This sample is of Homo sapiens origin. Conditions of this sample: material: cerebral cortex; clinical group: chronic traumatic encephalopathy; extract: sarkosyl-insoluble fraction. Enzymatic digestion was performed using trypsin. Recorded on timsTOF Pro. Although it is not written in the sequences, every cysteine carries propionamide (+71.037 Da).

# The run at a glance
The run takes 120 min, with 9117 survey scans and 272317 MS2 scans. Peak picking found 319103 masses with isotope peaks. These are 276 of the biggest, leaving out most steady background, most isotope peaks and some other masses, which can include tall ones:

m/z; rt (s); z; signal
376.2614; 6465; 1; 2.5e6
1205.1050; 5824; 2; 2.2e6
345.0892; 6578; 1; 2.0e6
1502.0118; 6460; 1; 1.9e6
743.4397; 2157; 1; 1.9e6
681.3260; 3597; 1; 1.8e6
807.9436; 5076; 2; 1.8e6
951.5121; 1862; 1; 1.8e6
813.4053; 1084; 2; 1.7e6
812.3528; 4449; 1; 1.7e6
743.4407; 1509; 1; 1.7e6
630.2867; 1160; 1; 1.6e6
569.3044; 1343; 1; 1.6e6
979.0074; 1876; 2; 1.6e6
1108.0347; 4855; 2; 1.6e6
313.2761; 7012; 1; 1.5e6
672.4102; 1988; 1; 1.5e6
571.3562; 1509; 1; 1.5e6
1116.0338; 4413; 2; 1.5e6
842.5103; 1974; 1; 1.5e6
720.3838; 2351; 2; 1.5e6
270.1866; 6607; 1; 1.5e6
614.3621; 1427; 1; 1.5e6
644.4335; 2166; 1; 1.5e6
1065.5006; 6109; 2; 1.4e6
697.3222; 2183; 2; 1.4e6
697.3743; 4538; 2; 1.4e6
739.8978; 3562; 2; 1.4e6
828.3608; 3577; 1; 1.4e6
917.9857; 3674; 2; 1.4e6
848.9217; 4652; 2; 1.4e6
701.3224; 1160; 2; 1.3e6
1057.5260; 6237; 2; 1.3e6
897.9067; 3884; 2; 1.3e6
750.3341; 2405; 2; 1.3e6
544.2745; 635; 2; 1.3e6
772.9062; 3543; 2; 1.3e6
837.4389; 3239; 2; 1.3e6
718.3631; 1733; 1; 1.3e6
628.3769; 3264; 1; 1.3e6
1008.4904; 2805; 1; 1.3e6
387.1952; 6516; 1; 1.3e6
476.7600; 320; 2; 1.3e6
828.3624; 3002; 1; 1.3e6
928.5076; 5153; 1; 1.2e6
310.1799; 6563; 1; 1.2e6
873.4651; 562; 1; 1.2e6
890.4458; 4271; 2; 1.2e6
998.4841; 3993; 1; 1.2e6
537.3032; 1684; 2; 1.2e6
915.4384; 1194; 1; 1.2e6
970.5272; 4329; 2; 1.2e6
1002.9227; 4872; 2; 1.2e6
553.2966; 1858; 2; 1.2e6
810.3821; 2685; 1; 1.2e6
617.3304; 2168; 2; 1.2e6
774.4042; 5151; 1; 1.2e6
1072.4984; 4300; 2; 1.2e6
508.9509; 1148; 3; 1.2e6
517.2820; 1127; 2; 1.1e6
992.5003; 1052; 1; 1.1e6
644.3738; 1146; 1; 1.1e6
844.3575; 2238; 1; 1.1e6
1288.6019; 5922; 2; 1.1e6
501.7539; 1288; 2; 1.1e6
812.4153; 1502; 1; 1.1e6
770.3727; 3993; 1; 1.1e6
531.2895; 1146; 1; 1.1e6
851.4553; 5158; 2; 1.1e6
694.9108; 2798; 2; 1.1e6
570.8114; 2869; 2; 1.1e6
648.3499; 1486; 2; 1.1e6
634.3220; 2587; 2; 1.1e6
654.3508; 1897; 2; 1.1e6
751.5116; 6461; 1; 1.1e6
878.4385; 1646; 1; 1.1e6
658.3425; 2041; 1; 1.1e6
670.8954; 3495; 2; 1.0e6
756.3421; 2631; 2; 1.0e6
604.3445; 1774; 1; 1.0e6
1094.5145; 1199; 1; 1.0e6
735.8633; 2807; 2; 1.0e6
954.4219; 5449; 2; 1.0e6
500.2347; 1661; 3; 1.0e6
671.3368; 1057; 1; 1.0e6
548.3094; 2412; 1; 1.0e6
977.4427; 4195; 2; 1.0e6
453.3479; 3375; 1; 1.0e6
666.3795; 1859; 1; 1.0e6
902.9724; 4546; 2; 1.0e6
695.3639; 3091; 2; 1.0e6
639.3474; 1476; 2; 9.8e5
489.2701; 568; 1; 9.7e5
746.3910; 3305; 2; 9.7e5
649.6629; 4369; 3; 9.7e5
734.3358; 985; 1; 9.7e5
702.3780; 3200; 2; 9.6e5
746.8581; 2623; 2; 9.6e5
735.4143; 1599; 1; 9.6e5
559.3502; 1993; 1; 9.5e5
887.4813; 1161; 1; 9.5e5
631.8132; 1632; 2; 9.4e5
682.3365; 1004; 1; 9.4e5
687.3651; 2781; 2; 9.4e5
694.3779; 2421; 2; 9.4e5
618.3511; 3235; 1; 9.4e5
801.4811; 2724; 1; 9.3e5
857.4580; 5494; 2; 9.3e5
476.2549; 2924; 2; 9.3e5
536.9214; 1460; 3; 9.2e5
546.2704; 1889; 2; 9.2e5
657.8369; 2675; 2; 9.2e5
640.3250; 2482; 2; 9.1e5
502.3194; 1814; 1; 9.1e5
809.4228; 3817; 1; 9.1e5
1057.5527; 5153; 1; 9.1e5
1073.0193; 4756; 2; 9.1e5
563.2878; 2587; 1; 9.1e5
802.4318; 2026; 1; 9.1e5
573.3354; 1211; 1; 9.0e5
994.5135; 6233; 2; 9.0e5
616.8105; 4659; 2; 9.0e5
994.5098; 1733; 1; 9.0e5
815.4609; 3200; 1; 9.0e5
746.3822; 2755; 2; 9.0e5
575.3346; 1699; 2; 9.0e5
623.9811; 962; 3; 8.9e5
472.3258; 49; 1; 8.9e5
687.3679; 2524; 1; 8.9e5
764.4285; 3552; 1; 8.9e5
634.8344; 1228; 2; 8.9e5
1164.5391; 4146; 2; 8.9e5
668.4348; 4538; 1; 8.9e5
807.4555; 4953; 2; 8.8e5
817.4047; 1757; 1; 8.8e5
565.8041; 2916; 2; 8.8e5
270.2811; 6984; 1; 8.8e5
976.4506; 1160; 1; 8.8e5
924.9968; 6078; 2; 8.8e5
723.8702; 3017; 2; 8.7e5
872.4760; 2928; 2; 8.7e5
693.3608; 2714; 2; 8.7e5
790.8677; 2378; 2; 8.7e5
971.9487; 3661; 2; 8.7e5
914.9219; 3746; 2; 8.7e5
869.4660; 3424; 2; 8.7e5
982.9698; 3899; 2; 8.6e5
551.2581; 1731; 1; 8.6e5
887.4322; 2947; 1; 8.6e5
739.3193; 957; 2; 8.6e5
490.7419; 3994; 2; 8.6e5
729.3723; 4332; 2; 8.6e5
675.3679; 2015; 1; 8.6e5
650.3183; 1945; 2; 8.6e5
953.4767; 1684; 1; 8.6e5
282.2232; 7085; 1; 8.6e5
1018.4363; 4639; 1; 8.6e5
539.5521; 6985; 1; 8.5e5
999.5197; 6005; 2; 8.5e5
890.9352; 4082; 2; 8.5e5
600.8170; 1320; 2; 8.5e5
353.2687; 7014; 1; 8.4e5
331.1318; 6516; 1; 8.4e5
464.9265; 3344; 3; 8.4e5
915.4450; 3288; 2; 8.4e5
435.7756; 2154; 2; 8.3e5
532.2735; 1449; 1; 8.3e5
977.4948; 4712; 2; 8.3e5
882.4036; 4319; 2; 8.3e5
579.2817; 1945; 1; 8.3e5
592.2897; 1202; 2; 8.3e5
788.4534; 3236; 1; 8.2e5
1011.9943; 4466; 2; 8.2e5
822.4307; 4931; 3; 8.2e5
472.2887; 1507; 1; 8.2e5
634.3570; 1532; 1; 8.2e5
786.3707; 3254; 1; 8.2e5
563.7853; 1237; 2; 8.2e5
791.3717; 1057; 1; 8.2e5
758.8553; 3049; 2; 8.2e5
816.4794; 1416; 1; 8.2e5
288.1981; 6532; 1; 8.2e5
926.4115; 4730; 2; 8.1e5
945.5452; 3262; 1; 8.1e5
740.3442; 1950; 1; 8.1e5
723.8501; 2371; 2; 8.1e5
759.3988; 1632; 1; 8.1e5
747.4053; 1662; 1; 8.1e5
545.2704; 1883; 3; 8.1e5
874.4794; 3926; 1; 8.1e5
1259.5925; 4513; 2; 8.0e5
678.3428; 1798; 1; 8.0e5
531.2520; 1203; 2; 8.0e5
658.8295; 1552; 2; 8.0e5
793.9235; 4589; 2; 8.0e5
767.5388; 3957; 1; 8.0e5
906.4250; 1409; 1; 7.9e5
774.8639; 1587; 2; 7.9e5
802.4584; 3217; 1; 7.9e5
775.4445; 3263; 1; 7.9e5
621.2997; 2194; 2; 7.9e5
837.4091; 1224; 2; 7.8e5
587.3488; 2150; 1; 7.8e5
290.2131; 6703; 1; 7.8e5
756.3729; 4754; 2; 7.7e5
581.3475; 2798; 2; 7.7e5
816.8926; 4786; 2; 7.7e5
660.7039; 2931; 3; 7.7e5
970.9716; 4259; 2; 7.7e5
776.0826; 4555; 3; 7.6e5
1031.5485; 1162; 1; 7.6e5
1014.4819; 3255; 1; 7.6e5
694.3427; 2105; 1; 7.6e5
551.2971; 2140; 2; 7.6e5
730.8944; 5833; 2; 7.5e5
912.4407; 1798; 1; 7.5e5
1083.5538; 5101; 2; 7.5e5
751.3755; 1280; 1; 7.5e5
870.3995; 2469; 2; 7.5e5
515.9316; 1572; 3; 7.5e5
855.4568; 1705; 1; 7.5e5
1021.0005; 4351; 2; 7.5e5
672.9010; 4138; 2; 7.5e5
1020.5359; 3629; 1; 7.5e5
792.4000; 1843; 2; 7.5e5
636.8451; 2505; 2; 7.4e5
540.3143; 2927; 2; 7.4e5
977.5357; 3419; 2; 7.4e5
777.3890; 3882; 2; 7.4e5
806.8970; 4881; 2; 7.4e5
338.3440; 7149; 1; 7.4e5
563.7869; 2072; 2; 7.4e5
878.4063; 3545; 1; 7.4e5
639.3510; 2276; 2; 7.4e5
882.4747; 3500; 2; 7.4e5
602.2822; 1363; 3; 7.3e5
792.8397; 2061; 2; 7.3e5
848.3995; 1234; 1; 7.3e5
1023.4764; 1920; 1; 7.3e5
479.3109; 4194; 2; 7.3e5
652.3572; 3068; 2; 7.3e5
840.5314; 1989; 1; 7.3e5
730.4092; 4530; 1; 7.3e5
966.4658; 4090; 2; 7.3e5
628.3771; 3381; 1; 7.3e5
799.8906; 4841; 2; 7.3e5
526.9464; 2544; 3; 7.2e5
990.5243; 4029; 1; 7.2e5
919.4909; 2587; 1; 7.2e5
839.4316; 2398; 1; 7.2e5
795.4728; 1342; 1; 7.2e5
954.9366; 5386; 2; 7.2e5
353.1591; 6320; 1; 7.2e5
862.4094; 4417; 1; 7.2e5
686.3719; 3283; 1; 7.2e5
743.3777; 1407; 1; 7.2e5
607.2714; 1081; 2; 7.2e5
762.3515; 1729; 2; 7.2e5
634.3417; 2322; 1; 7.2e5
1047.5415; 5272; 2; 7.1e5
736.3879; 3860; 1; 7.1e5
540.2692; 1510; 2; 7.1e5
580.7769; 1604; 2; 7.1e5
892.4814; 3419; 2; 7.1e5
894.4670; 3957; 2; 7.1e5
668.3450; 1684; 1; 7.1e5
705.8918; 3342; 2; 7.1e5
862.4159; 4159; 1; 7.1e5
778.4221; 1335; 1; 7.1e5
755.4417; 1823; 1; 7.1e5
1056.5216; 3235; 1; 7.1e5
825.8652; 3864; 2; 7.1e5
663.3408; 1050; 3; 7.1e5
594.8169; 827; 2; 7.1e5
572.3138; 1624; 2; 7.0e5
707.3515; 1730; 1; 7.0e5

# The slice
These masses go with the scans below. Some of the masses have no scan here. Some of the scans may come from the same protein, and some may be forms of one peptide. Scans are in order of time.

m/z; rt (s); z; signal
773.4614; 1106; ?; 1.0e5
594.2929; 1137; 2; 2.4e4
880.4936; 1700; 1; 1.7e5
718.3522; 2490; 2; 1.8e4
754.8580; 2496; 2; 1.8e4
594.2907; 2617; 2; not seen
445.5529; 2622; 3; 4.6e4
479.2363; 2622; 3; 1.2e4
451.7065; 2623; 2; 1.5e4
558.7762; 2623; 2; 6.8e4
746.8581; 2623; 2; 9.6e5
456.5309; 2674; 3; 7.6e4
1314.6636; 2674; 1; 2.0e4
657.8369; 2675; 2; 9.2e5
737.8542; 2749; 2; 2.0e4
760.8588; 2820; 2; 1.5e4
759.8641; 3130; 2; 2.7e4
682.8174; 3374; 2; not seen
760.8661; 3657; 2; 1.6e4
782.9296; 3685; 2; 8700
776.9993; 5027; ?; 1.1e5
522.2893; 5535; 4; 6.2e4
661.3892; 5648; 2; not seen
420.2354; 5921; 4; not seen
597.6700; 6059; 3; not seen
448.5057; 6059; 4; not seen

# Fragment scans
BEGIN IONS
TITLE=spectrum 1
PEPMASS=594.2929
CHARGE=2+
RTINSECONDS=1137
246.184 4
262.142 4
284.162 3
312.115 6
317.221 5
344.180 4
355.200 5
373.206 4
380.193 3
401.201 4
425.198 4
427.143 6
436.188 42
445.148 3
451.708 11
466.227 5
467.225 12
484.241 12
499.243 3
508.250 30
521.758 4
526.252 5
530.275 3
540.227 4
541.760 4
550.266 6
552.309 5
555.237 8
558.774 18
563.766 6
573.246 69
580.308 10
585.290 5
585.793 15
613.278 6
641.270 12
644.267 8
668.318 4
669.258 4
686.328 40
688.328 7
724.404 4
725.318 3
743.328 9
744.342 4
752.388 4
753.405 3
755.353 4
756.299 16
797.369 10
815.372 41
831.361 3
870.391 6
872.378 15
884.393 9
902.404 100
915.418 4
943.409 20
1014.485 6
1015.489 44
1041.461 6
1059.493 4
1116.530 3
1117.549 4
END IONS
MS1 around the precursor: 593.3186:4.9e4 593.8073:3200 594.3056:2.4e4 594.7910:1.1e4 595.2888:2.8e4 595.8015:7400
Peak assignments: 262.142 is y(2) +DK, 436.188 is y(3) +C, 573.246 is y(4) +H, 686.328 is y(5) +L, 815.372 is y(6) +E, 902.404 is y(7) +S, 451.708 is y(7)^2, 1015.489 is y(8) +L, 508.250 is y(8)^2, 1116.530 is y(9) +T, 558.774 is y(9)^2, 373.206 is b(4), 752.388 is b(7) +ELH, 1041.461 is b(9) +CD, 555.237 is y(4)-H2O, 668.318 is y(5)-H2O, 797.369 is y(6)-H2O, 884.393 is y(7)-H2O, 499.243 is y(8)-H2O^2, 550.266 is y(9)-NH3^2, 355.200 is b(4)-H2O, 484.241 is b(5)-H2O, 724.404 is a(7), 585.290 is parent-H2O^2, 312.115 is internal HC, 380.193 is internal ELH, 425.198 is internal LHC, 467.225 is internal SELH, 540.227 is internal LHCD
Assignment: ATLSELHCDK, probability 99%

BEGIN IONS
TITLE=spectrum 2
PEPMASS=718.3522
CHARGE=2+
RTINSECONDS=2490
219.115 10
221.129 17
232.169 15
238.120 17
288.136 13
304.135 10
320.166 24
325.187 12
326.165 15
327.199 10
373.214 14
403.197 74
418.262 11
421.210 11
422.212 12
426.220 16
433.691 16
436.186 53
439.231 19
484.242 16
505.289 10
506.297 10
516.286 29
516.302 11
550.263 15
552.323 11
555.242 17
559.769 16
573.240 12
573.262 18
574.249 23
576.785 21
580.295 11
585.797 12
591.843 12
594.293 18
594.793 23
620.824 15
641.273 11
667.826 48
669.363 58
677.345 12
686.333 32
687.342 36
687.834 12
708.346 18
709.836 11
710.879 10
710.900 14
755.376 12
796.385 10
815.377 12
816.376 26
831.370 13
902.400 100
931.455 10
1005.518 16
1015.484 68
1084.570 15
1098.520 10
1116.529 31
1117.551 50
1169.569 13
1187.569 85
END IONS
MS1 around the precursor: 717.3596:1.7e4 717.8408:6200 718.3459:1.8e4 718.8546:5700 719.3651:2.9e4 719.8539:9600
Relative to scan 1, the neutral mass is about 248.12 Da heavier. Recurring here: that scan's y(3), y(4), y(5), y(6), y(7), y(8) and y(9).
Peak assignments: 436.186 is y(3) +CDK, 573.240 is y(4) +H, 686.333 is y(5) +L, 815.377 is y(6) +E, 902.400 is y(7) +S, 1015.484 is y(8) +L, 1116.529 is y(9) +T, 1187.569 is y(10) +A, 594.293 is y(10)^2, 667.826 is y(11)^2 +F, 320.166 is b(3) +TFA, 421.210 is b(4) +T, 555.242 is y(4)-H2O, 1098.520 is y(9)-H2O, 550.263 is y(9)-NH3^2, 1169.569 is y(10)-H2O, 403.197 is b(4)-H2O, 516.286 is b(5)-H2O, 221.129 is a(2), 709.836 is parent-NH3^2, 219.115 is internal FA, 594.793 is y(10)^2+i
Assignment: TFATLSELHCDK, probability 99%

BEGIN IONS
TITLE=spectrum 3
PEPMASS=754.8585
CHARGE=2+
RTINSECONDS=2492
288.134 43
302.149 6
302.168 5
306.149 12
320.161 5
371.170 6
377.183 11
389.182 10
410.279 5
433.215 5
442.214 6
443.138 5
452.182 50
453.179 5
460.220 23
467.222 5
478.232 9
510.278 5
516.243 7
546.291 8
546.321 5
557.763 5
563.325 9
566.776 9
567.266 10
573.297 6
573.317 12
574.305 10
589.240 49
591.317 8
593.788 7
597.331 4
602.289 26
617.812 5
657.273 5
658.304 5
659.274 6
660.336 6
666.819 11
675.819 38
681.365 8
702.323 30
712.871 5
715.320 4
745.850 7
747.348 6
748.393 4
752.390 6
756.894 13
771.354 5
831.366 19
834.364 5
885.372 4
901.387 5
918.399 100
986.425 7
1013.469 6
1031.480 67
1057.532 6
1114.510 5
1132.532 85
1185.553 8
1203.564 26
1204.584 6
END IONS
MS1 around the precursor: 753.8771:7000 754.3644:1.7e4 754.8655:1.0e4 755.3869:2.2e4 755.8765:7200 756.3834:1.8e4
Peak assignments: no ion series assigned
Assignment: no confident match

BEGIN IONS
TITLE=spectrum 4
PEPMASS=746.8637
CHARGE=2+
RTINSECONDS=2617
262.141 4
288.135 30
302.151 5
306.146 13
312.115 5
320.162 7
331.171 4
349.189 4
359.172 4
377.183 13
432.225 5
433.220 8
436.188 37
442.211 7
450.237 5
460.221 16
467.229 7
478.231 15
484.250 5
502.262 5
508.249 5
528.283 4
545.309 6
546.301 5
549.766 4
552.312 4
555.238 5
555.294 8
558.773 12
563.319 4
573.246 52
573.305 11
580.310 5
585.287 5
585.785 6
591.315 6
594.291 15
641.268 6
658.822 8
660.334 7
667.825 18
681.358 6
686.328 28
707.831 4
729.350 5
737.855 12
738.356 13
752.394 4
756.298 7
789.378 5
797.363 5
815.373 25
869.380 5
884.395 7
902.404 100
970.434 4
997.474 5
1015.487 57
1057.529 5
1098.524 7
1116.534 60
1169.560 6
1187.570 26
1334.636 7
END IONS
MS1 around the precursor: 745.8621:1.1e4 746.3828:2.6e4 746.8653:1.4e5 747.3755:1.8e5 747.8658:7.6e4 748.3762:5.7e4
Against scan 2, the neutral mass is about 57.02 Da heavier. The peaks in common include that scan's y(5), y(6), y(7), y(8), y(9), y(10), y(10)^2 and y(11)^2. Moved by the same mass: that scan's b(3) to 377.183 (b(4) here), b(4) to 478.231 (b(5) here).
Peak assignments: 262.141 is y(2) +DK, 436.188 is y(3) +C, 573.246 is y(4) +H, 686.328 is y(5) +L, 815.373 is y(6) +E, 902.404 is y(7) +S, 1015.487 is y(8) +L, 508.249 is y(8)^2, 1116.534 is y(9) +T, 558.773 is y(9)^2, 1187.570 is y(10) +A, 594.291 is y(10)^2, 1334.636 is y(11) +F, 667.825 is y(11)^2, 306.146 is b(3) +GTF, 377.183 is b(4) +A, 478.231 is b(5) +T, 591.315 is b(6) +L, 1057.529 is b(10), 555.238 is y(4)-H2O, 797.363 is y(6)-H2O, 884.395 is y(7)-H2O, 997.474 is y(8)-H2O, 1098.524 is y(9)-H2O, 549.766 is y(9)-H2O^2, 1169.560 is y(10)-H2O, 585.287 is y(10)-H2O^2, 585.785 is y(10)-NH3^2, 658.822 is y(11)-H2O^2, 288.135 is b(3)-H2O, 359.172 is b(4)-H2O, 460.221 is b(5)-H2O, 573.305 is b(6)-H2O, 660.334 is b(7)-H2O, 789.378 is b(8)-H2O, 349.189 is a(4), 450.237 is a(5), 563.319 is a(6), 737.855 is parent-H2O^2, 738.356 is parent-NH3^2, 302.151 is internal TFA-H2O, 312.115 is internal HC, 320.162 is internal TFA, 467.229 is internal SELH
Assignment: GTFATLSELHCDK, probability 99%

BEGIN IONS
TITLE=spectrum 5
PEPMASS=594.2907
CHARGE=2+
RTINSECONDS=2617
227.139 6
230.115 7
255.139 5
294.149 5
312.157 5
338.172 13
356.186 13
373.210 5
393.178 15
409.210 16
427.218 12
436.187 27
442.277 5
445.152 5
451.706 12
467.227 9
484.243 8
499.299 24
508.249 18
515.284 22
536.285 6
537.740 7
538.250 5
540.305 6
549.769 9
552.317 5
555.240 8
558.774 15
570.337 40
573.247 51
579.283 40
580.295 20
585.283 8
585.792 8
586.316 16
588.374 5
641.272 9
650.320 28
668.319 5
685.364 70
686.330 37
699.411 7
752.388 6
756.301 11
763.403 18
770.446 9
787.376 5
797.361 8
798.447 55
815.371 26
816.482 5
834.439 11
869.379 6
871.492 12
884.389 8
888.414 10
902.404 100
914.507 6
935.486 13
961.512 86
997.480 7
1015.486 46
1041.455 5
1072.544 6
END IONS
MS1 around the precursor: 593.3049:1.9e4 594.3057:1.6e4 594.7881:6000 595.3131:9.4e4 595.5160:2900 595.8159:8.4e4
Same precursor as scan 1, but 25 min later. The peaks in common include scan 1's y(4), y(5), y(6), y(7), y(7)^2, y(8), y(8)^2 and y(9)^2.
Peak assignments: 436.187 is y(3) +CDK, 573.247 is y(4) +H, 686.330 is y(5) +L, 815.371 is y(6) +E, 902.404 is y(7) +S, 451.706 is y(7)^2, 1015.486 is y(8) +L, 508.249 is y(8)^2, 558.774 is y(9)^2 +T, 373.210 is b(4), 752.388 is b(7) +ELH, 1041.455 is b(9) +CD, 555.240 is y(4)-H2O, 668.319 is y(5)-H2O, 797.361 is y(6)-H2O, 884.389 is y(7)-H2O, 997.480 is y(8)-H2O, 549.769 is y(9)-H2O^2, 484.243 is b(5)-H2O, 585.283 is parent-H2O^2, 467.227 is internal SELH
Assignment: ATLSELHCDK, probability 99%

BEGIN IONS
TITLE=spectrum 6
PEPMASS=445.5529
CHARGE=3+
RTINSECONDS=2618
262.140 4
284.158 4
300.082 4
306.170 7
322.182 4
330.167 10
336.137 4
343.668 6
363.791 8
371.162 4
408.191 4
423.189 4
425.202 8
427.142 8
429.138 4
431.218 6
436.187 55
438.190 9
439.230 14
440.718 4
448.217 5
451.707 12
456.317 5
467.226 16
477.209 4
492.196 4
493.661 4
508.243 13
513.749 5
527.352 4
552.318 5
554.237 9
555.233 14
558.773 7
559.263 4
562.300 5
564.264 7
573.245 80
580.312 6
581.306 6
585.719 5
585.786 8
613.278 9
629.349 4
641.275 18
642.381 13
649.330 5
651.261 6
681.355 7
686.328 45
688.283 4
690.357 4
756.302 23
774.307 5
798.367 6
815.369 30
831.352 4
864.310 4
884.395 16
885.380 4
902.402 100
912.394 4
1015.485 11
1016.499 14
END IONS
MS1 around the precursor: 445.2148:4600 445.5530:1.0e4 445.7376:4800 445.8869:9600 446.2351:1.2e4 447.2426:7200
Against scan 2, the neutral mass is about 101.05 Da lighter. Recurring here: that scan's y(3), y(4), y(5), y(6), y(7) and y(8).
Peak assignments: 262.140 is y(2) +DK, 436.187 is y(3) +C, 573.245 is y(4) +H, 686.328 is y(5) +L, 343.668 is y(5)^2, 815.369 is y(6) +E, 408.191 is y(6)^2, 902.402 is y(7) +S, 451.707 is y(7)^2, 1015.485 is y(8) +L, 508.243 is y(8)^2, 558.773 is y(9)^2 +T, 649.330 is b(6), 555.233 is y(4)-H2O, 884.395 is y(7)-H2O, 885.380 is y(7)-NH3, 585.786 is y(10)-NH3^2, 330.167 is internal LSE, 427.142 is internal HCD, 467.226 is internal SELH, 554.237 is internal ELHC
Assignment: FATLSELHCDK, probability 99%

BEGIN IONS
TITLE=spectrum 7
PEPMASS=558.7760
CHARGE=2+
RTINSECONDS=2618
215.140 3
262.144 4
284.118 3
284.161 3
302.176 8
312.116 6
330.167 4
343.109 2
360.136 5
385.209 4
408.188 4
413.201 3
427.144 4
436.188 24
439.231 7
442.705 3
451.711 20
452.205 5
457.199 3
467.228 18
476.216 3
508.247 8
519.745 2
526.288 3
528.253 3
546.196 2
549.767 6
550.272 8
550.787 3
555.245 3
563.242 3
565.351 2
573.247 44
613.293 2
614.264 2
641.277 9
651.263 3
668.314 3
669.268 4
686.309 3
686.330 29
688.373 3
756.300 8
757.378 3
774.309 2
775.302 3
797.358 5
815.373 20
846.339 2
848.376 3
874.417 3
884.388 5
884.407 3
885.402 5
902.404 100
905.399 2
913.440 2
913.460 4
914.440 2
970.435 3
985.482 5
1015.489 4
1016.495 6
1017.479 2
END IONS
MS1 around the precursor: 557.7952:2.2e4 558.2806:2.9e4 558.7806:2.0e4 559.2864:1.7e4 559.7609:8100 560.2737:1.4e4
Relative to scan 5, this peptide measures about 71.03 Da lighter. The peaks in common include that scan's y(3), y(4), y(5), y(6), y(7), y(7)^2, y(8) and y(8)^2. Shifted by that mass: that scan's b(4) to 302.176 (b(3) here), b(9) to 970.435 (b(8) here).
Peak assignments: 262.144 is y(2) +DK, 436.188 is y(3) +C, 573.247 is y(4) +H, 686.330 is y(5) +L, 815.373 is y(6) +E, 408.188 is y(6)^2, 902.404 is y(7) +S, 451.711 is y(7)^2, 1015.489 is y(8) +L, 508.247 is y(8)^2, 215.140 is b(2) +TL, 302.176 is b(3) +S, 970.435 is b(8), 555.245 is y(4)-H2O, 668.314 is y(5)-H2O, 797.358 is y(6)-H2O, 884.388 is y(7)-H2O, 442.705 is y(7)-H2O^2, 284.161 is b(3)-H2O, 413.201 is b(4)-H2O, 526.288 is b(5)-H2O, 549.767 is parent-H2O^2, 284.118 is internal HC-CO, 312.116 is internal HC, 330.167 is internal LSE, 427.144 is internal HCD, 467.228 is internal SELH, 550.272 is parent-H2O^2+i
Assignment: TLSELHCDK, probability 99%

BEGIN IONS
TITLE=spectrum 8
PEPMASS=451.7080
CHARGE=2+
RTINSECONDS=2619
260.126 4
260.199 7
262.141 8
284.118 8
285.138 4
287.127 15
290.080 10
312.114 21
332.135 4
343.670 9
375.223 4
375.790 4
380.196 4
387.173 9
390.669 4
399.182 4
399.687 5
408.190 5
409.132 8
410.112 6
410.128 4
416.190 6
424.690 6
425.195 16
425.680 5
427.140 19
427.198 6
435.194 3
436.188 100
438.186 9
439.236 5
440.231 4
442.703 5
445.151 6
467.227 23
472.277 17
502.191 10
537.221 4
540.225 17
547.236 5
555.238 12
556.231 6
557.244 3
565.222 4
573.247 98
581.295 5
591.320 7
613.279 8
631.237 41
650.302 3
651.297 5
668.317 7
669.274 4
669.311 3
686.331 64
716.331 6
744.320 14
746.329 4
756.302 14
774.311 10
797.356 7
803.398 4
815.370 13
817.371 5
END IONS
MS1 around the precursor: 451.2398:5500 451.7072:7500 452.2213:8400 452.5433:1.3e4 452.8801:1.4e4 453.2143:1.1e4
Relative to scan 7, the neutral mass is about 214.14 Da lighter. The two peak together, so the shorter may have broken off the longer in the ion source. The peaks in common include scan 7's y(2), y(3), y(4), y(5), y(6) and y(6)^2. Moved by the same mass: that scan's b(8) to 756.302 (b(6) here).
Peak assignments: 262.141 is y(2) +DK, 436.188 is y(3) +C, 573.247 is y(4) +H, 287.127 is y(4)^2, 686.331 is y(5) +L, 343.670 is y(5)^2, 815.370 is y(6) +E, 408.190 is y(6)^2, 467.227 is b(4), 756.302 is b(6) +CD, 555.238 is y(4)-H2O, 668.317 is y(5)-H2O, 669.311 is y(5)-NH3, 399.182 is y(6)-H2O^2, 442.703 is parent-H2O^2, 284.118 is internal HC-CO, 290.080 is internal CD, 312.114 is internal HC, 380.196 is internal ELH, 425.195 is internal LHC, 427.140 is internal HCD, 540.225 is internal LHCD
Assignment: SELHCDK, probability 99%

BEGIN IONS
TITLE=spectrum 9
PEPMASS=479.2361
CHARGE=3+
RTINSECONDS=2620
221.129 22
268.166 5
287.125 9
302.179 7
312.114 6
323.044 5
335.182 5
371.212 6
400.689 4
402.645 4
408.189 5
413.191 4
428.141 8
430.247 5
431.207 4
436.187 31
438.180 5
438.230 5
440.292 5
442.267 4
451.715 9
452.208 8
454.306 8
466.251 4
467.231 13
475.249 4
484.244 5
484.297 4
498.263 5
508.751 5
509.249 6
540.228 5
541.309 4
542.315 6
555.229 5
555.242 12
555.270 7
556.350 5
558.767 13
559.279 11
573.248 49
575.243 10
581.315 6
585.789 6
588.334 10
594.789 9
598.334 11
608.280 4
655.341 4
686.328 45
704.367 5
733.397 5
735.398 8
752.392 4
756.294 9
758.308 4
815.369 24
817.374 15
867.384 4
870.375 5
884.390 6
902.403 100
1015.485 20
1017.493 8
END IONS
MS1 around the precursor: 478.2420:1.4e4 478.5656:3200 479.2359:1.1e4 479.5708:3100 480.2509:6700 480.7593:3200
Same neutral mass as scan 2, at another charge, but 2 min later. Recurring here: that scan's y(3), y(4), y(5), y(6), y(7) and y(8).
Peak assignments: 436.187 is y(3) +CDK, 573.248 is y(4) +H, 287.125 is y(4)^2, 686.328 is y(5) +L, 815.369 is y(6) +E, 408.189 is y(6)^2, 902.403 is y(7) +S, 1015.485 is y(8) +L, 558.767 is y(9)^2 +T, 555.229 is y(4)-H2O, 884.390 is y(7)-H2O, 221.129 is a(2), 312.114 is internal HC
Assignment: TFATLSELHCDK, probability 99%

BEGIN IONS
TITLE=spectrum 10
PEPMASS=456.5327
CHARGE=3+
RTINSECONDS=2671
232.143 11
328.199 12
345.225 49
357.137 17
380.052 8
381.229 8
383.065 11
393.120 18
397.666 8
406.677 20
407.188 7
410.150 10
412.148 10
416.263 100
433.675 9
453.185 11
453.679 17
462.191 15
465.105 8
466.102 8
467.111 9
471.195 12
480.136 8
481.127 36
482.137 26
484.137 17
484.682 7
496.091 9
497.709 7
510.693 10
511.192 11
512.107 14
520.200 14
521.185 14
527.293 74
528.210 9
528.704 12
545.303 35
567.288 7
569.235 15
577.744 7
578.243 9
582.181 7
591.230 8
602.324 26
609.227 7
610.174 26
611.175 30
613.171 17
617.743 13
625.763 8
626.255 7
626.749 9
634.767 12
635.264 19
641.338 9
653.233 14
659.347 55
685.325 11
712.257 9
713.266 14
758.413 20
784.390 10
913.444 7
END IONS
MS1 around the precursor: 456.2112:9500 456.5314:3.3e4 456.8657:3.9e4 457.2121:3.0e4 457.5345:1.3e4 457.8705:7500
Peak assignments: 232.143 is y(2) +GR, 345.225 is y(3) +L, 416.263 is y(4) +A, 545.303 is y(5) +E, 602.324 is y(6) +G, 659.347 is y(7) +G, 758.413 is y(8) +V, 528.210 is y(10)^2 +DE[Cation:Fe], 577.744 is y(11)^2 +V, 634.767 is y(12)^2 +N, 610.174 is b(5), 328.199 is y(3)-NH3, 527.293 is y(5)-H2O, 641.338 is y(7)-H2O, 625.763 is y(12)-H2O^2, 626.255 is y(12)-NH3^2, 578.243 is y(11)^2+i
Assignment: VNVDEVGGEALGR with an iron(III) ion in place of three protons (+52.911 Da); the site is not settled, probability 90%

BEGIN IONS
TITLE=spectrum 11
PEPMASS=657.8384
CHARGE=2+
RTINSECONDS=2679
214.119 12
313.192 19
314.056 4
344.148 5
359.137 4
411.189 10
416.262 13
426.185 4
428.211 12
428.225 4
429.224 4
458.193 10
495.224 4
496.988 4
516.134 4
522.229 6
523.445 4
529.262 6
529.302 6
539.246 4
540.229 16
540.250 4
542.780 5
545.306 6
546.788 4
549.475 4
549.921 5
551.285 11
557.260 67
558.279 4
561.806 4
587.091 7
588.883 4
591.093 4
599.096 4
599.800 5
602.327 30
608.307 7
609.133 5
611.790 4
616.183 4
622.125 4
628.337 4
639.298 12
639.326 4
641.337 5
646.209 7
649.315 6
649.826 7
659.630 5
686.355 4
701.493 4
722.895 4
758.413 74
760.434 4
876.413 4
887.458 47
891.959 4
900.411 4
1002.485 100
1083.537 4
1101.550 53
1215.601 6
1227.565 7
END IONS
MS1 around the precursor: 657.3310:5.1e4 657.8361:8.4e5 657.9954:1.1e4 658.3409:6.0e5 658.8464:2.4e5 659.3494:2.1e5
Against scan 10, the neutral mass is about 52.91 Da lighter. Shared peaks include scan 10's y(4), y(5), y(6) and y(8). Moved by the same mass, divided by the ion's charge: that scan's b(5) to 557.260, y(11)^2 to 551.285, y(12)^2 to 608.307.
Peak assignments: 416.262 is y(4), 545.306 is y(5) +E, 602.327 is y(6) +G, 758.413 is y(8) +VG, 887.458 is y(9) +E, 1002.485 is y(10) +D, 1101.550 is y(11) +V, 551.285 is y(11)^2, 1215.601 is y(12) +N, 608.307 is y(12)^2, 214.119 is b(2) +VN, 313.192 is b(3) +V, 428.211 is b(4) +D, 557.260 is b(5) +E, 1083.537 is b(11), 641.337 is y(7)-H2O, 599.800 is y(12)-NH3^2, 411.189 is b(4)-NH3, 539.246 is b(5)-H2O, 540.229 is b(5)-NH3, 639.298 is b(6)-NH3, 529.262 is a(5), 649.315 is parent-NH3^2, 344.148 is internal VDE
Assignment: VNVDEVGGEALGR, probability 99%

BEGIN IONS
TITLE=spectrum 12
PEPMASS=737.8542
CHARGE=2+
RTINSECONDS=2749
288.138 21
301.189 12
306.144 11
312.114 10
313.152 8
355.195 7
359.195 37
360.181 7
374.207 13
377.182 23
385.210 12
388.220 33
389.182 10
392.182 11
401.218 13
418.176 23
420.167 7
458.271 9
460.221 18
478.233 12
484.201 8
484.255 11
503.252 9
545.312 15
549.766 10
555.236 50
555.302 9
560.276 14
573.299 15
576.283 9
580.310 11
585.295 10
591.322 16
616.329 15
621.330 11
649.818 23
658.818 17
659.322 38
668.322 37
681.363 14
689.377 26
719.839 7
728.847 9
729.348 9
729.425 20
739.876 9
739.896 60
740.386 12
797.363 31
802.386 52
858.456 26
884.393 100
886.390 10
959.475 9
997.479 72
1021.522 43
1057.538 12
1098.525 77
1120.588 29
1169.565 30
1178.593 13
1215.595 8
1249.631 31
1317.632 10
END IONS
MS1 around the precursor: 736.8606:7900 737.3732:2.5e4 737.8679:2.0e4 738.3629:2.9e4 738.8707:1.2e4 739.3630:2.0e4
Relative to scan 4, the neutral mass is about 18.02 Da lighter. The peaks in common include scan 4's b(3), b(4), b(5), b(6) and b(10). Moved by the same mass: that scan's y(3) to 418.176, y(4) to 555.236, y(5) to 668.322, y(6) to 797.363, y(7) to 884.393.
Peak assignments: 418.176 is y(3) +CD[Dehydrated]K, 555.236 is y(4) +H, 668.322 is y(5) +L, 797.363 is y(6) +E, 884.393 is y(7) +S, 997.479 is y(8) +L, 1098.525 is y(9) +T, 549.766 is y(9)^2, 1169.565 is y(10) +A, 585.295 is y(10)^2, 658.818 is y(11)^2 +F, 306.144 is b(3) +GTF, 377.182 is b(4) +A, 478.233 is b(5) +T, 591.322 is b(6) +L, 1057.538 is b(10), 576.283 is y(10)-H2O^2, 649.818 is y(11)-H2O^2, 288.138 is b(3)-H2O, 460.221 is b(5)-H2O, 573.299 is b(6)-H2O, 728.847 is parent-H2O^2, 729.348 is parent-NH3^2, 312.114 is internal HC
Assignment: GTFATLSELHCD[Dehydrated]K, probability 90%

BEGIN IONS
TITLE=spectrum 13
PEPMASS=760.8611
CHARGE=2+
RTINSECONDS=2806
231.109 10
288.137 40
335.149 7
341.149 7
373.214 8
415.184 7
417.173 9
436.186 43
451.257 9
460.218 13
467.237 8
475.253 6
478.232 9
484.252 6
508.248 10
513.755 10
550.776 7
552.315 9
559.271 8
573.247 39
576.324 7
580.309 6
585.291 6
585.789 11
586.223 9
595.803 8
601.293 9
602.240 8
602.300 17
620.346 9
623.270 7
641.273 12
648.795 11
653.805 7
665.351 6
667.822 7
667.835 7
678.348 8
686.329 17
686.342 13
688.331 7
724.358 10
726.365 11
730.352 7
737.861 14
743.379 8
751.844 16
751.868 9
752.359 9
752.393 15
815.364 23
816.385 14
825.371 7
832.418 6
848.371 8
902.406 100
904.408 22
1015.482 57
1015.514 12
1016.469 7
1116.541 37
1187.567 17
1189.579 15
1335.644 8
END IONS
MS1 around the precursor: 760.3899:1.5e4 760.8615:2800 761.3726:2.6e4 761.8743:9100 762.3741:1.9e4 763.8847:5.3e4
Against scan 4, the neutral mass is about 27.99 Da heavier. Recurring here: scan 4's y(5), y(6), y(7), y(8), y(8)^2, y(9), y(10) and y(11)^2.
Peak assignments: 436.186 is y(3) +CDK, 573.247 is y(4) +H, 686.329 is y(5) +L, 815.364 is y(6) +E, 902.406 is y(7) +S, 1015.482 is y(8) +L, 508.248 is y(8)^2, 1116.541 is y(9) +T, 1187.567 is y(10) +A, 667.822 is y(11)^2 +F, 585.291 is y(10)-H2O^2, 601.293 is b(6)-H2O, 688.331 is b(7)-H2O, 751.844 is parent-H2O^2
Assignment: [Formyl]-GTFATLSELHCDK, probability 50% or GT[Formyl]FATLSELHCDK, probability 30%

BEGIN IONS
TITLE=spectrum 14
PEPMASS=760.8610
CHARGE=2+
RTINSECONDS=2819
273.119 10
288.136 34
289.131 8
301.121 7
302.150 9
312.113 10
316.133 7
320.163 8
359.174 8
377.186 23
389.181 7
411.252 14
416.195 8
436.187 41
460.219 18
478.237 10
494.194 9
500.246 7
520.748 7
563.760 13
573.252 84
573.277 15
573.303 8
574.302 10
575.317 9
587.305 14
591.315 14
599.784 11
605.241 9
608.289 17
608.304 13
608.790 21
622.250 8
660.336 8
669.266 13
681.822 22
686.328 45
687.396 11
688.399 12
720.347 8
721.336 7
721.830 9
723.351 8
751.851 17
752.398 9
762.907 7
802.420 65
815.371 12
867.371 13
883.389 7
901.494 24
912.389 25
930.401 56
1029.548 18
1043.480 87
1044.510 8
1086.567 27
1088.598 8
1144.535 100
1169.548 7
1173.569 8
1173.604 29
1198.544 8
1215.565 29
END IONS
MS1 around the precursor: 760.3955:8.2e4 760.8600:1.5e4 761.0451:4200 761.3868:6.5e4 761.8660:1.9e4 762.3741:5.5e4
Compared with scan 4, the neutral mass is about 27.99 Da heavier. Recurring here: scan 4's b(4), b(5), b(6), y(3), y(4), y(5) and y(6). Shifted by that mass, divided by the ion's charge: scan 4's y(7) to 930.401, y(8) to 1043.480, y(9) to 1144.535, y(10) to 1215.565, y(10)^2 to 608.289.
Peak assignments: 436.187 is y(3) +CDK, 573.252 is y(4) +H, 686.328 is y(5) +L, 815.371 is y(6) +E, 930.401 is y(7) +S[Formyl], 1043.480 is y(8) +L, 1144.535 is y(9) +T, 1215.565 is y(10) +A, 608.289 is y(10)^2, 681.822 is y(11)^2 +F, 377.186 is b(4), 478.237 is b(5) +T, 591.315 is b(6) +L, 912.389 is y(7)-H2O, 563.760 is y(9)-H2O^2, 1198.544 is y(10)-NH3, 599.784 is y(10)-NH3^2, 723.351 is y(12)-H2O^2, 288.136 is b(3)-H2O, 359.174 is b(4)-H2O, 460.219 is b(5)-H2O, 573.303 is b(6)-H2O, 751.851 is parent-H2O^2, 302.150 is internal TFA-H2O, 312.113 is internal HC, 320.163 is internal TFA, 608.790 is y(10)^2+i
Assignment: GTFATLS[Formyl]ELHCDK, probability 90%

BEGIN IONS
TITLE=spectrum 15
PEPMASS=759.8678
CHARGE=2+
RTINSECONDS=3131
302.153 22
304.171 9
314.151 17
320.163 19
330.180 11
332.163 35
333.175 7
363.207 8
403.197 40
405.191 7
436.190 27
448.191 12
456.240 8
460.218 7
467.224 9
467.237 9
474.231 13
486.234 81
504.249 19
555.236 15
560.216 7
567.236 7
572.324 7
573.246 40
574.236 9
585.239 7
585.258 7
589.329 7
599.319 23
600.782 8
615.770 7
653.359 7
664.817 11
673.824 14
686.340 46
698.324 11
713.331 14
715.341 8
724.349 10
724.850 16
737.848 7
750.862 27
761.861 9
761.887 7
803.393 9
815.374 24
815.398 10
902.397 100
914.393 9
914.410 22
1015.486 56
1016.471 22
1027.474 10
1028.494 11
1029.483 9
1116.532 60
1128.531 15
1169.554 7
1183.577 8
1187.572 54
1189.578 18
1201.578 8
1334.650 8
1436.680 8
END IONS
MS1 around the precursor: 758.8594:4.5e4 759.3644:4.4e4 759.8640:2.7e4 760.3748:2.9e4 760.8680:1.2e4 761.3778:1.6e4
Relative to scan 4, this peptide measures about 26.01 Da heavier. Recurring here: that scan's y(4), y(5), y(6), y(7), y(8), y(9), y(10) and y(11). Shifted by that mass: that scan's b(3) to 332.163, b(4) to 403.197, b(5) to 504.249.
Peak assignments: 436.190 is y(3) +CDK, 573.246 is y(4) +H, 686.340 is y(5) +L, 815.374 is y(6) +E, 902.397 is y(7) +S, 1015.486 is y(8) +L, 1116.532 is y(9) +T, 1187.572 is y(10) +A, 1334.650 is y(11) +F, 332.163 is b(3) +[Delta:H(2)C(2)]-GTF, 403.197 is b(4) +A, 504.249 is b(5) +T, 555.236 is y(4)-H2O, 1169.554 is y(10)-H2O, 314.151 is b(3)-H2O, 486.234 is b(5)-H2O, 599.319 is b(6)-H2O, 815.398 is b(8)-H2O, 304.171 is a(3), 750.862 is parent-H2O^2, 320.163 is internal TFA, 467.224 is internal SELH
Assignment: [Delta:H(2)C(2)]-GTFATLSELHCDK, probability 90%

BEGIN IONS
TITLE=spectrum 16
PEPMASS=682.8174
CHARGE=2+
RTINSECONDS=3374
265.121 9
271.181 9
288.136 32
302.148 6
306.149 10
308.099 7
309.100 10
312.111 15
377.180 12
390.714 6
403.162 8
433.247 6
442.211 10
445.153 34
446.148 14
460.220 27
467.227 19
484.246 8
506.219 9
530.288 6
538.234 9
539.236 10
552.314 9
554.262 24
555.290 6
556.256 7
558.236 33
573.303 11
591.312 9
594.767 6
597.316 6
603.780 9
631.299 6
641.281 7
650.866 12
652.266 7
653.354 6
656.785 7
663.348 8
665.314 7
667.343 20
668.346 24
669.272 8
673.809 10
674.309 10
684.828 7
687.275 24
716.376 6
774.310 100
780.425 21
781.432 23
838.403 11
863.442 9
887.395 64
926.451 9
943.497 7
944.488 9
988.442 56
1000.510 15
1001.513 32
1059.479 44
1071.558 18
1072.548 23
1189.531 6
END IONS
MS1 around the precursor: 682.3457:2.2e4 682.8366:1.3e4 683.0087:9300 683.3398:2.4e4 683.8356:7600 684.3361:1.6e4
Compared with scan 4, the neutral mass is about 128.09 Da lighter. Recurring here: scan 4's b(3), b(4) and b(6). Shifted by that mass: that scan's y(4) to 445.153 (y(3) here), y(5) to 558.236 (y(4) here), y(6) to 687.275 (y(5) here), y(7) to 774.310 (y(6) here), y(8) to 887.395 (y(7) here).
Peak assignments: 445.153 is y(3) +HCD, 558.236 is y(4) +L, 687.275 is y(5) +E, 774.310 is y(6) +S, 887.395 is y(7) +L, 988.442 is y(8) +T, 1059.479 is y(9) +A, 603.780 is y(10)^2 +F, 306.149 is b(3) +GTF, 377.180 is b(4) +A, 591.312 is b(6) +TL, 669.272 is y(5)-H2O, 594.767 is y(10)-H2O^2, 288.136 is b(3)-H2O, 460.220 is b(5)-H2O, 573.303 is b(6)-H2O, 673.809 is parent-H2O^2, 674.309 is parent-NH3^2, 312.111 is internal HC, 433.247 is internal FATL, 467.227 is internal SELH
Assignment: GTFATLSELHCD, probability 99%

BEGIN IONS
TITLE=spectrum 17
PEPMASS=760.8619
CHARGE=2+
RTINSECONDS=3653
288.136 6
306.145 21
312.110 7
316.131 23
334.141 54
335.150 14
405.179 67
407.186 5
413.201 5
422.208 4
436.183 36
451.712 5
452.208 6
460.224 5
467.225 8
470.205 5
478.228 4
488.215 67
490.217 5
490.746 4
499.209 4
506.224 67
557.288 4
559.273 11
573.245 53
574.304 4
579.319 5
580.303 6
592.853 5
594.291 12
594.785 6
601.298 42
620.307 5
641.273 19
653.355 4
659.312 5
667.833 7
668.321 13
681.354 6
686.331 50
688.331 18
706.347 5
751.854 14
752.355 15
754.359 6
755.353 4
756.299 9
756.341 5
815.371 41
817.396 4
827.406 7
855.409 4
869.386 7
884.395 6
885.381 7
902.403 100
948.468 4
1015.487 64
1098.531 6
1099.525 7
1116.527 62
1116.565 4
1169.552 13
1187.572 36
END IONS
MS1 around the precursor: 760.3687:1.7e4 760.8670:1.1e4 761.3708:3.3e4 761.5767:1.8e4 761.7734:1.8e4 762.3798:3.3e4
The same precursor as scan 14, but 14 min later. A modification may sit on another residue here, which would move the fragments between the two sites. Recurring here: scan 14's y(3), y(4), y(5) and y(6).
Peak assignments: 436.183 is y(3) +CDK, 573.245 is y(4) +H, 686.331 is y(5) +L, 815.371 is y(6) +E, 902.403 is y(7) +S, 451.712 is y(7)^2, 1015.487 is y(8) +L, 1116.527 is y(9) +T, 1187.572 is y(10) +A, 594.291 is y(10)^2, 667.833 is y(11)^2 +F, 334.141 is b(3) +[Formyl]-GTF, 405.179 is b(4) +A, 506.224 is b(5) +T, 706.347 is b(7) +LS, 948.468 is b(9) +EL, 668.321 is y(5)-H2O, 884.395 is y(7)-H2O, 885.381 is y(7)-NH3, 1098.531 is y(9)-H2O, 1099.525 is y(9)-NH3, 1169.552 is y(10)-H2O, 659.312 is y(11)-NH3^2, 316.131 is b(3)-H2O, 488.215 is b(5)-H2O, 601.298 is b(6)-H2O, 688.331 is b(7)-H2O, 306.145 is a(3), 478.228 is a(5), 751.854 is parent-H2O^2, 752.355 is parent-NH3^2, 312.110 is internal HC, 467.225 is internal SELH
Assignment: [Formyl]-GTFATLSELHCDK, probability 90%

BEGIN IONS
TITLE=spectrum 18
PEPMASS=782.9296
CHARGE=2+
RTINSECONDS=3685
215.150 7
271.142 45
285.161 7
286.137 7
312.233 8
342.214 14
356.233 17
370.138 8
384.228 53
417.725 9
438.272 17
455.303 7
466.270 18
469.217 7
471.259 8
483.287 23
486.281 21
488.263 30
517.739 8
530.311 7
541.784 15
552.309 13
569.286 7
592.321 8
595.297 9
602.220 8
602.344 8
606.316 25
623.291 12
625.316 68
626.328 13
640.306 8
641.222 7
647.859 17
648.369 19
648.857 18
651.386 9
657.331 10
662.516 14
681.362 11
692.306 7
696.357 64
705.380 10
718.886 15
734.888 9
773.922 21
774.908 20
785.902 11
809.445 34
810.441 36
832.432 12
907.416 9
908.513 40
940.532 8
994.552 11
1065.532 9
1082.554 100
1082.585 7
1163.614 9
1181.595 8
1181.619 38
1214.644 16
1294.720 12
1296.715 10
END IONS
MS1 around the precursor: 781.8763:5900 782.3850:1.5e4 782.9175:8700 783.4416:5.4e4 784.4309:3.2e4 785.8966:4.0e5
Peak assignments: 488.263 is y(4), 625.316 is y(5) +H, 696.357 is y(6) +A, 809.445 is y(7) +L, 908.513 is y(8) +V, 1082.554 is y(9) +C, 541.784 is y(9)^2, 1181.619 is y(10) +V, 1294.720 is y(11) +L, 647.859 is y(11)^2, 271.142 is b(3) +GNV, 384.228 is b(4) +L, 483.287 is b(5) +V, 657.331 is b(6) +C, 940.532 is b(9) +VLA, 1214.644 is b(11) +HH, 681.362 is b(12)^2 +F, 1065.532 is y(9)-NH3, 466.270 is b(5)-NH3, 640.306 is b(6)-NH3, 356.233 is a(4), 773.922 is parent-H2O^2
Assignment: GNVLVCVLAHHFGK, probability 99%

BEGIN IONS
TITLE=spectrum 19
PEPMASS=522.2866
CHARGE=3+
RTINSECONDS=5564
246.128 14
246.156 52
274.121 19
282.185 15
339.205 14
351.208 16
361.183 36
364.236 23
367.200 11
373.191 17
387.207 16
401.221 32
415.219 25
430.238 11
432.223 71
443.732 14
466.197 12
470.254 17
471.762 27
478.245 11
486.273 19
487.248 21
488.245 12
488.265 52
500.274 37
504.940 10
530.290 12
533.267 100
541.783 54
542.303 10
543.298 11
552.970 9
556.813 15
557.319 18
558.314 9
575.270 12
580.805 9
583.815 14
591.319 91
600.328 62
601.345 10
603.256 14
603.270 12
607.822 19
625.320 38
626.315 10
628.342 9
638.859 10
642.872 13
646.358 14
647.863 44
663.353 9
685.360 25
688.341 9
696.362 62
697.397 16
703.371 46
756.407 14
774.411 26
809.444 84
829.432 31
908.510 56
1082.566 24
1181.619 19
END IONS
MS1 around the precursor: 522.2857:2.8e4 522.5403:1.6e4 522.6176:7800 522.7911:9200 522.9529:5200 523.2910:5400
The same neutral mass as scan 18, in a different charge state, but 31 min later. The peaks in common include scan 18's y(5), y(6), y(7), y(8), y(9), y(9)^2, y(10) and y(11)^2.
Peak assignments: 351.208 is y(3) +FGK, 488.265 is y(4) +H, 625.320 is y(5) +H, 696.362 is y(6) +A, 809.444 is y(7) +L, 908.510 is y(8) +V, 1082.566 is y(9) +C, 541.783 is y(9)^2, 1181.619 is y(10) +V, 591.319 is y(10)^2, 647.863 is y(11)^2 +L, 697.397 is y(12)^2 +V, 756.407 is b(7), 607.822 is b(11)^2, 470.254 is y(4)-H2O, 533.267 is y(9)-NH3^2, 367.200 is b(4)-NH3, 530.290 is b(10)-H2O^2, 246.128 is internal VC-CO, 274.121 is internal VC, 373.191 is internal VCV, 387.207 is internal LVC, 486.273 is internal VLVC
Assignment: GNVLVCVLAHHFGK, probability 99%

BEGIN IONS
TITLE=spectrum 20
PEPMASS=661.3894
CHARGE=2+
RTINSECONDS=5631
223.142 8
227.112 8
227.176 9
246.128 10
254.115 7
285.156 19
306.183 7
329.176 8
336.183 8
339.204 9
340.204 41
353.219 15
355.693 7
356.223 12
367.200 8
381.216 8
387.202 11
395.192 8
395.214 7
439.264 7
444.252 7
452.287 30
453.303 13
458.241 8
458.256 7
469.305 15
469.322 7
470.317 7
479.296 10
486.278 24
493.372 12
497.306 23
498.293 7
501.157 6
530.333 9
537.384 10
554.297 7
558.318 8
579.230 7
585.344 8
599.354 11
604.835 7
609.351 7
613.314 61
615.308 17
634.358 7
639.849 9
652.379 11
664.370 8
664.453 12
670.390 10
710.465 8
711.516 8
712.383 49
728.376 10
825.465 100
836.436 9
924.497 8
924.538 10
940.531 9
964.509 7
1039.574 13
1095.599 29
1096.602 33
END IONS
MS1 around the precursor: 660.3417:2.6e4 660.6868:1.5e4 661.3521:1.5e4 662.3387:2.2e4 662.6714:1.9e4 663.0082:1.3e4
Peak assignments: 227.112 is y(2) +AH, 340.204 is y(3) +L, 439.264 is y(4) +V, 613.314 is y(5) +C, 712.383 is y(6) +V, 825.465 is y(7) +L, 924.538 is y(8) +V, 1095.599 is y(10) +GN, 604.835 is y(11)^2 +L, 227.176 is b(2) +LL, 497.306 is b(5) +GNV, 381.216 is b(4)-NH3, 479.296 is b(5)-H2O, 652.379 is parent-H2O^2, 285.156 is internal LGN, 458.241 is internal CVLA, 486.278 is internal VLVC, 1096.602 is y(10)+i
Assignment: LLGNVLVCVLAH, probability 99%

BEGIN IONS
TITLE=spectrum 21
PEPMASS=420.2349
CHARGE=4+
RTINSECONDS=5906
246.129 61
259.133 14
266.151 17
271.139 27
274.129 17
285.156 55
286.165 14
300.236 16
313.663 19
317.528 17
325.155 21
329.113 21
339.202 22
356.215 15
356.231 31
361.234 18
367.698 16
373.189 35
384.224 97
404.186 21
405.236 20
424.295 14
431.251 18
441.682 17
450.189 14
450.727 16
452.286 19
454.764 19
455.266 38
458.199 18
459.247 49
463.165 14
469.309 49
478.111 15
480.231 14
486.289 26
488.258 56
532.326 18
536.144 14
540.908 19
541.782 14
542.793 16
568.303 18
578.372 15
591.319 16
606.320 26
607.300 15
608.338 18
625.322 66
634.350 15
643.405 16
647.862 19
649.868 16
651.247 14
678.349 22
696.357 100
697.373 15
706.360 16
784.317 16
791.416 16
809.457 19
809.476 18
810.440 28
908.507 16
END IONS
Relative to scan 18, this peptide measures about 113.07 Da heavier. Shared peaks include scan 18's y(4), y(5), y(6), y(7), y(8), y(9)^2 and y(11)^2.
Peak assignments: 488.258 is y(4), 625.322 is y(5) +H, 696.357 is y(6) +A, 809.457 is y(7) +L, 908.507 is y(8) +V, 454.764 is y(8)^2, 541.782 is y(9)^2 +C, 591.319 is y(10)^2 +V, 647.862 is y(11)^2 +L, 285.156 is b(3) +LGN, 384.224 is b(4) +V, 578.372 is b(6)-H2O, 356.231 is a(4), 271.139 is internal GNV, 373.189 is internal VCV, 459.247 is internal LAHH
Assignment: LGNVLVCVLAHHFGK, probability 99%

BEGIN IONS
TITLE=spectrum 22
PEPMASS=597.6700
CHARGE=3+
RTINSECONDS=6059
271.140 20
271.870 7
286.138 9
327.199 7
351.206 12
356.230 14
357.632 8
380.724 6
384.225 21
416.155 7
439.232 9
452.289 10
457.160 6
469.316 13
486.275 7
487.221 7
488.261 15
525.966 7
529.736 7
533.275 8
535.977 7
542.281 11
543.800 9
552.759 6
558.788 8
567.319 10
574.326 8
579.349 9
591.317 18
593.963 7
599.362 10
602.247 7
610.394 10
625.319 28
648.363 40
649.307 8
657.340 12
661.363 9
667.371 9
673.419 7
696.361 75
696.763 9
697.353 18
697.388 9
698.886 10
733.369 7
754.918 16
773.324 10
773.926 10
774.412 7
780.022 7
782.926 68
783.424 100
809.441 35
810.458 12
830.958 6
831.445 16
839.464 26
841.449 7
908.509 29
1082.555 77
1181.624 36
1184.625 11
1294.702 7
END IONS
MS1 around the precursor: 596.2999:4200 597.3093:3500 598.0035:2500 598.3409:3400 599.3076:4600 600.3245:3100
Compared with scan 21, this peptide measures about 113.08 Da heavier. Shared peaks include scan 21's y(4), y(5), y(6), y(7), y(8) and y(10)^2.
Peak assignments: 351.206 is y(3) +FGK, 488.261 is y(4) +H, 625.319 is y(5) +H, 696.361 is y(6) +A, 809.441 is y(7) +L, 908.509 is y(8) +V, 1082.555 is y(9) +C, 1181.624 is y(10) +V, 591.317 is y(10)^2, 1294.702 is y(11) +L, 697.388 is y(12)^2 +V, 782.926 is y(14)^2 +GN, 839.464 is y(15)^2 +L, 610.394 is b(6), 533.275 is y(9)-NH3^2, 774.412 is y(14)-NH3^2, 830.958 is y(15)-NH3^2, 271.140 is internal GNV, 327.199 is internal NVL, 384.225 is internal LGNV, 486.275 is internal VLVC, 783.424 is y(14)^2+i
Assignment: LLGNVLVCVLAHHFGK, probability 90%

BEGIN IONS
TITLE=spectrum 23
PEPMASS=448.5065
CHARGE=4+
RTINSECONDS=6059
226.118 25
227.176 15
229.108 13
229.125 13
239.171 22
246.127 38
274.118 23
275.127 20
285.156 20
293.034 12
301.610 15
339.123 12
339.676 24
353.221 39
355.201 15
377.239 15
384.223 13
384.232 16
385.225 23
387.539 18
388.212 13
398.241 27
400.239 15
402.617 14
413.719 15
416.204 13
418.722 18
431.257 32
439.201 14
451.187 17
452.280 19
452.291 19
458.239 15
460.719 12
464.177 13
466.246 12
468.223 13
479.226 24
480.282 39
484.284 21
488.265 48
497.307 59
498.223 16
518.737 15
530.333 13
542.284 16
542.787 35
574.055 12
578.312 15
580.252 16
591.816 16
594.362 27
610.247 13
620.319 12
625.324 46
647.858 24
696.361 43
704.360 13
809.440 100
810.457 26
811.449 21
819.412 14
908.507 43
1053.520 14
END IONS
The same neutral mass as scan 22, at another charge and at about the same time. Recurring here: scan 22's y(4), y(5), y(6), y(7) and y(8).
Peak assignments: 488.265 is y(4), 625.324 is y(5) +H, 696.361 is y(6) +A, 809.440 is y(7) +L, 908.507 is y(8) +V, 647.858 is y(11)^2 +LVC, 227.176 is b(2) +LL, 398.241 is b(4) +GN, 497.307 is b(5) +V, 480.282 is b(5)-NH3, 285.156 is internal LGN, 384.223 is internal LGNV
Assignment: LLGNVLVCVLAHHFGK, probability 99%

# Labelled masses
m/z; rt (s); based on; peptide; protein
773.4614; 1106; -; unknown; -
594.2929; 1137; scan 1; ATLSELHCDK; HBB (or a close relative)
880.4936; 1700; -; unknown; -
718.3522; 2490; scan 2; TFATLSELHCDK; HBB (or a close relative)
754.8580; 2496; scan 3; unknown; -
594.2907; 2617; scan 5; ATLSELHCDK; HBB (or a close relative)
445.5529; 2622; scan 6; FATLSELHCDK; HBB (or a close relative)
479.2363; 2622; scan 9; TFATLSELHCDK; HBB (or a close relative)
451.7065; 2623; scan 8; SELHCDK; HBB (or a close relative)
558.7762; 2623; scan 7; TLSELHCDK; HBB (or a close relative)
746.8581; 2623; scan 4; GTFATLSELHCDK; HBB (or a close relative)
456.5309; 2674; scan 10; VNVDEVGGEALGR and an iron(III) ion in place of three protons (+52.911 Da), position not fixed by the fragments; HBB (or a close relative)
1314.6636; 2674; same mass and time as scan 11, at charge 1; VNVDEVGGEALGR; HBB (or a close relative)
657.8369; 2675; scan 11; VNVDEVGGEALGR; HBB (or a close relative)
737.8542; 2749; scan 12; GTFATLSELHCD[Dehydrated]K; HBB (or a close relative)
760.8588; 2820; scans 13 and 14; GTFATLS[Formyl]ELHCDK; HBB (or a close relative)
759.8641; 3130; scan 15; [Delta:H(2)C(2)]-GTFATLSELHCDK; HBB (or a close relative)
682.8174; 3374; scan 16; GTFATLSELHCD; HBB (or a close relative)
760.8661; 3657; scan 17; [Formyl]-GTFATLSELHCDK; HBB (or a close relative)
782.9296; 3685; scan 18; GNVLVCVLAHHFGK; HBB (or a close relative)
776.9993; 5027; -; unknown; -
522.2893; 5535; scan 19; GNVLVCVLAHHFGK; HBB (or a close relative)
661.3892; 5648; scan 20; LLGNVLVCVLAH; HBB (or a close relative)
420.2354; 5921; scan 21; LGNVLVCVLAHHFGK; HBB (or a close relative)
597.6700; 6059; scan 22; LLGNVLVCVLAHHFGK; HBB (or a close relative)
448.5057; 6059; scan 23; LLGNVLVCVLAHHFGK; HBB (or a close relative)

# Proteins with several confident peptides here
- Scans 1, 2, 4, 5, 6, 7, 8, 9, 10, 11, 12, 14, 15, 16, 17, 18, 19, 20, 21, 22 and 23: 12 peptides of Hemoglobin subunit beta (HBB, P68871). These scans cover residues 19-31, 84-96 and 106-121 of its 147 residues. 1 of the peptides could also come from a close relative. Scan 13 may belong here too.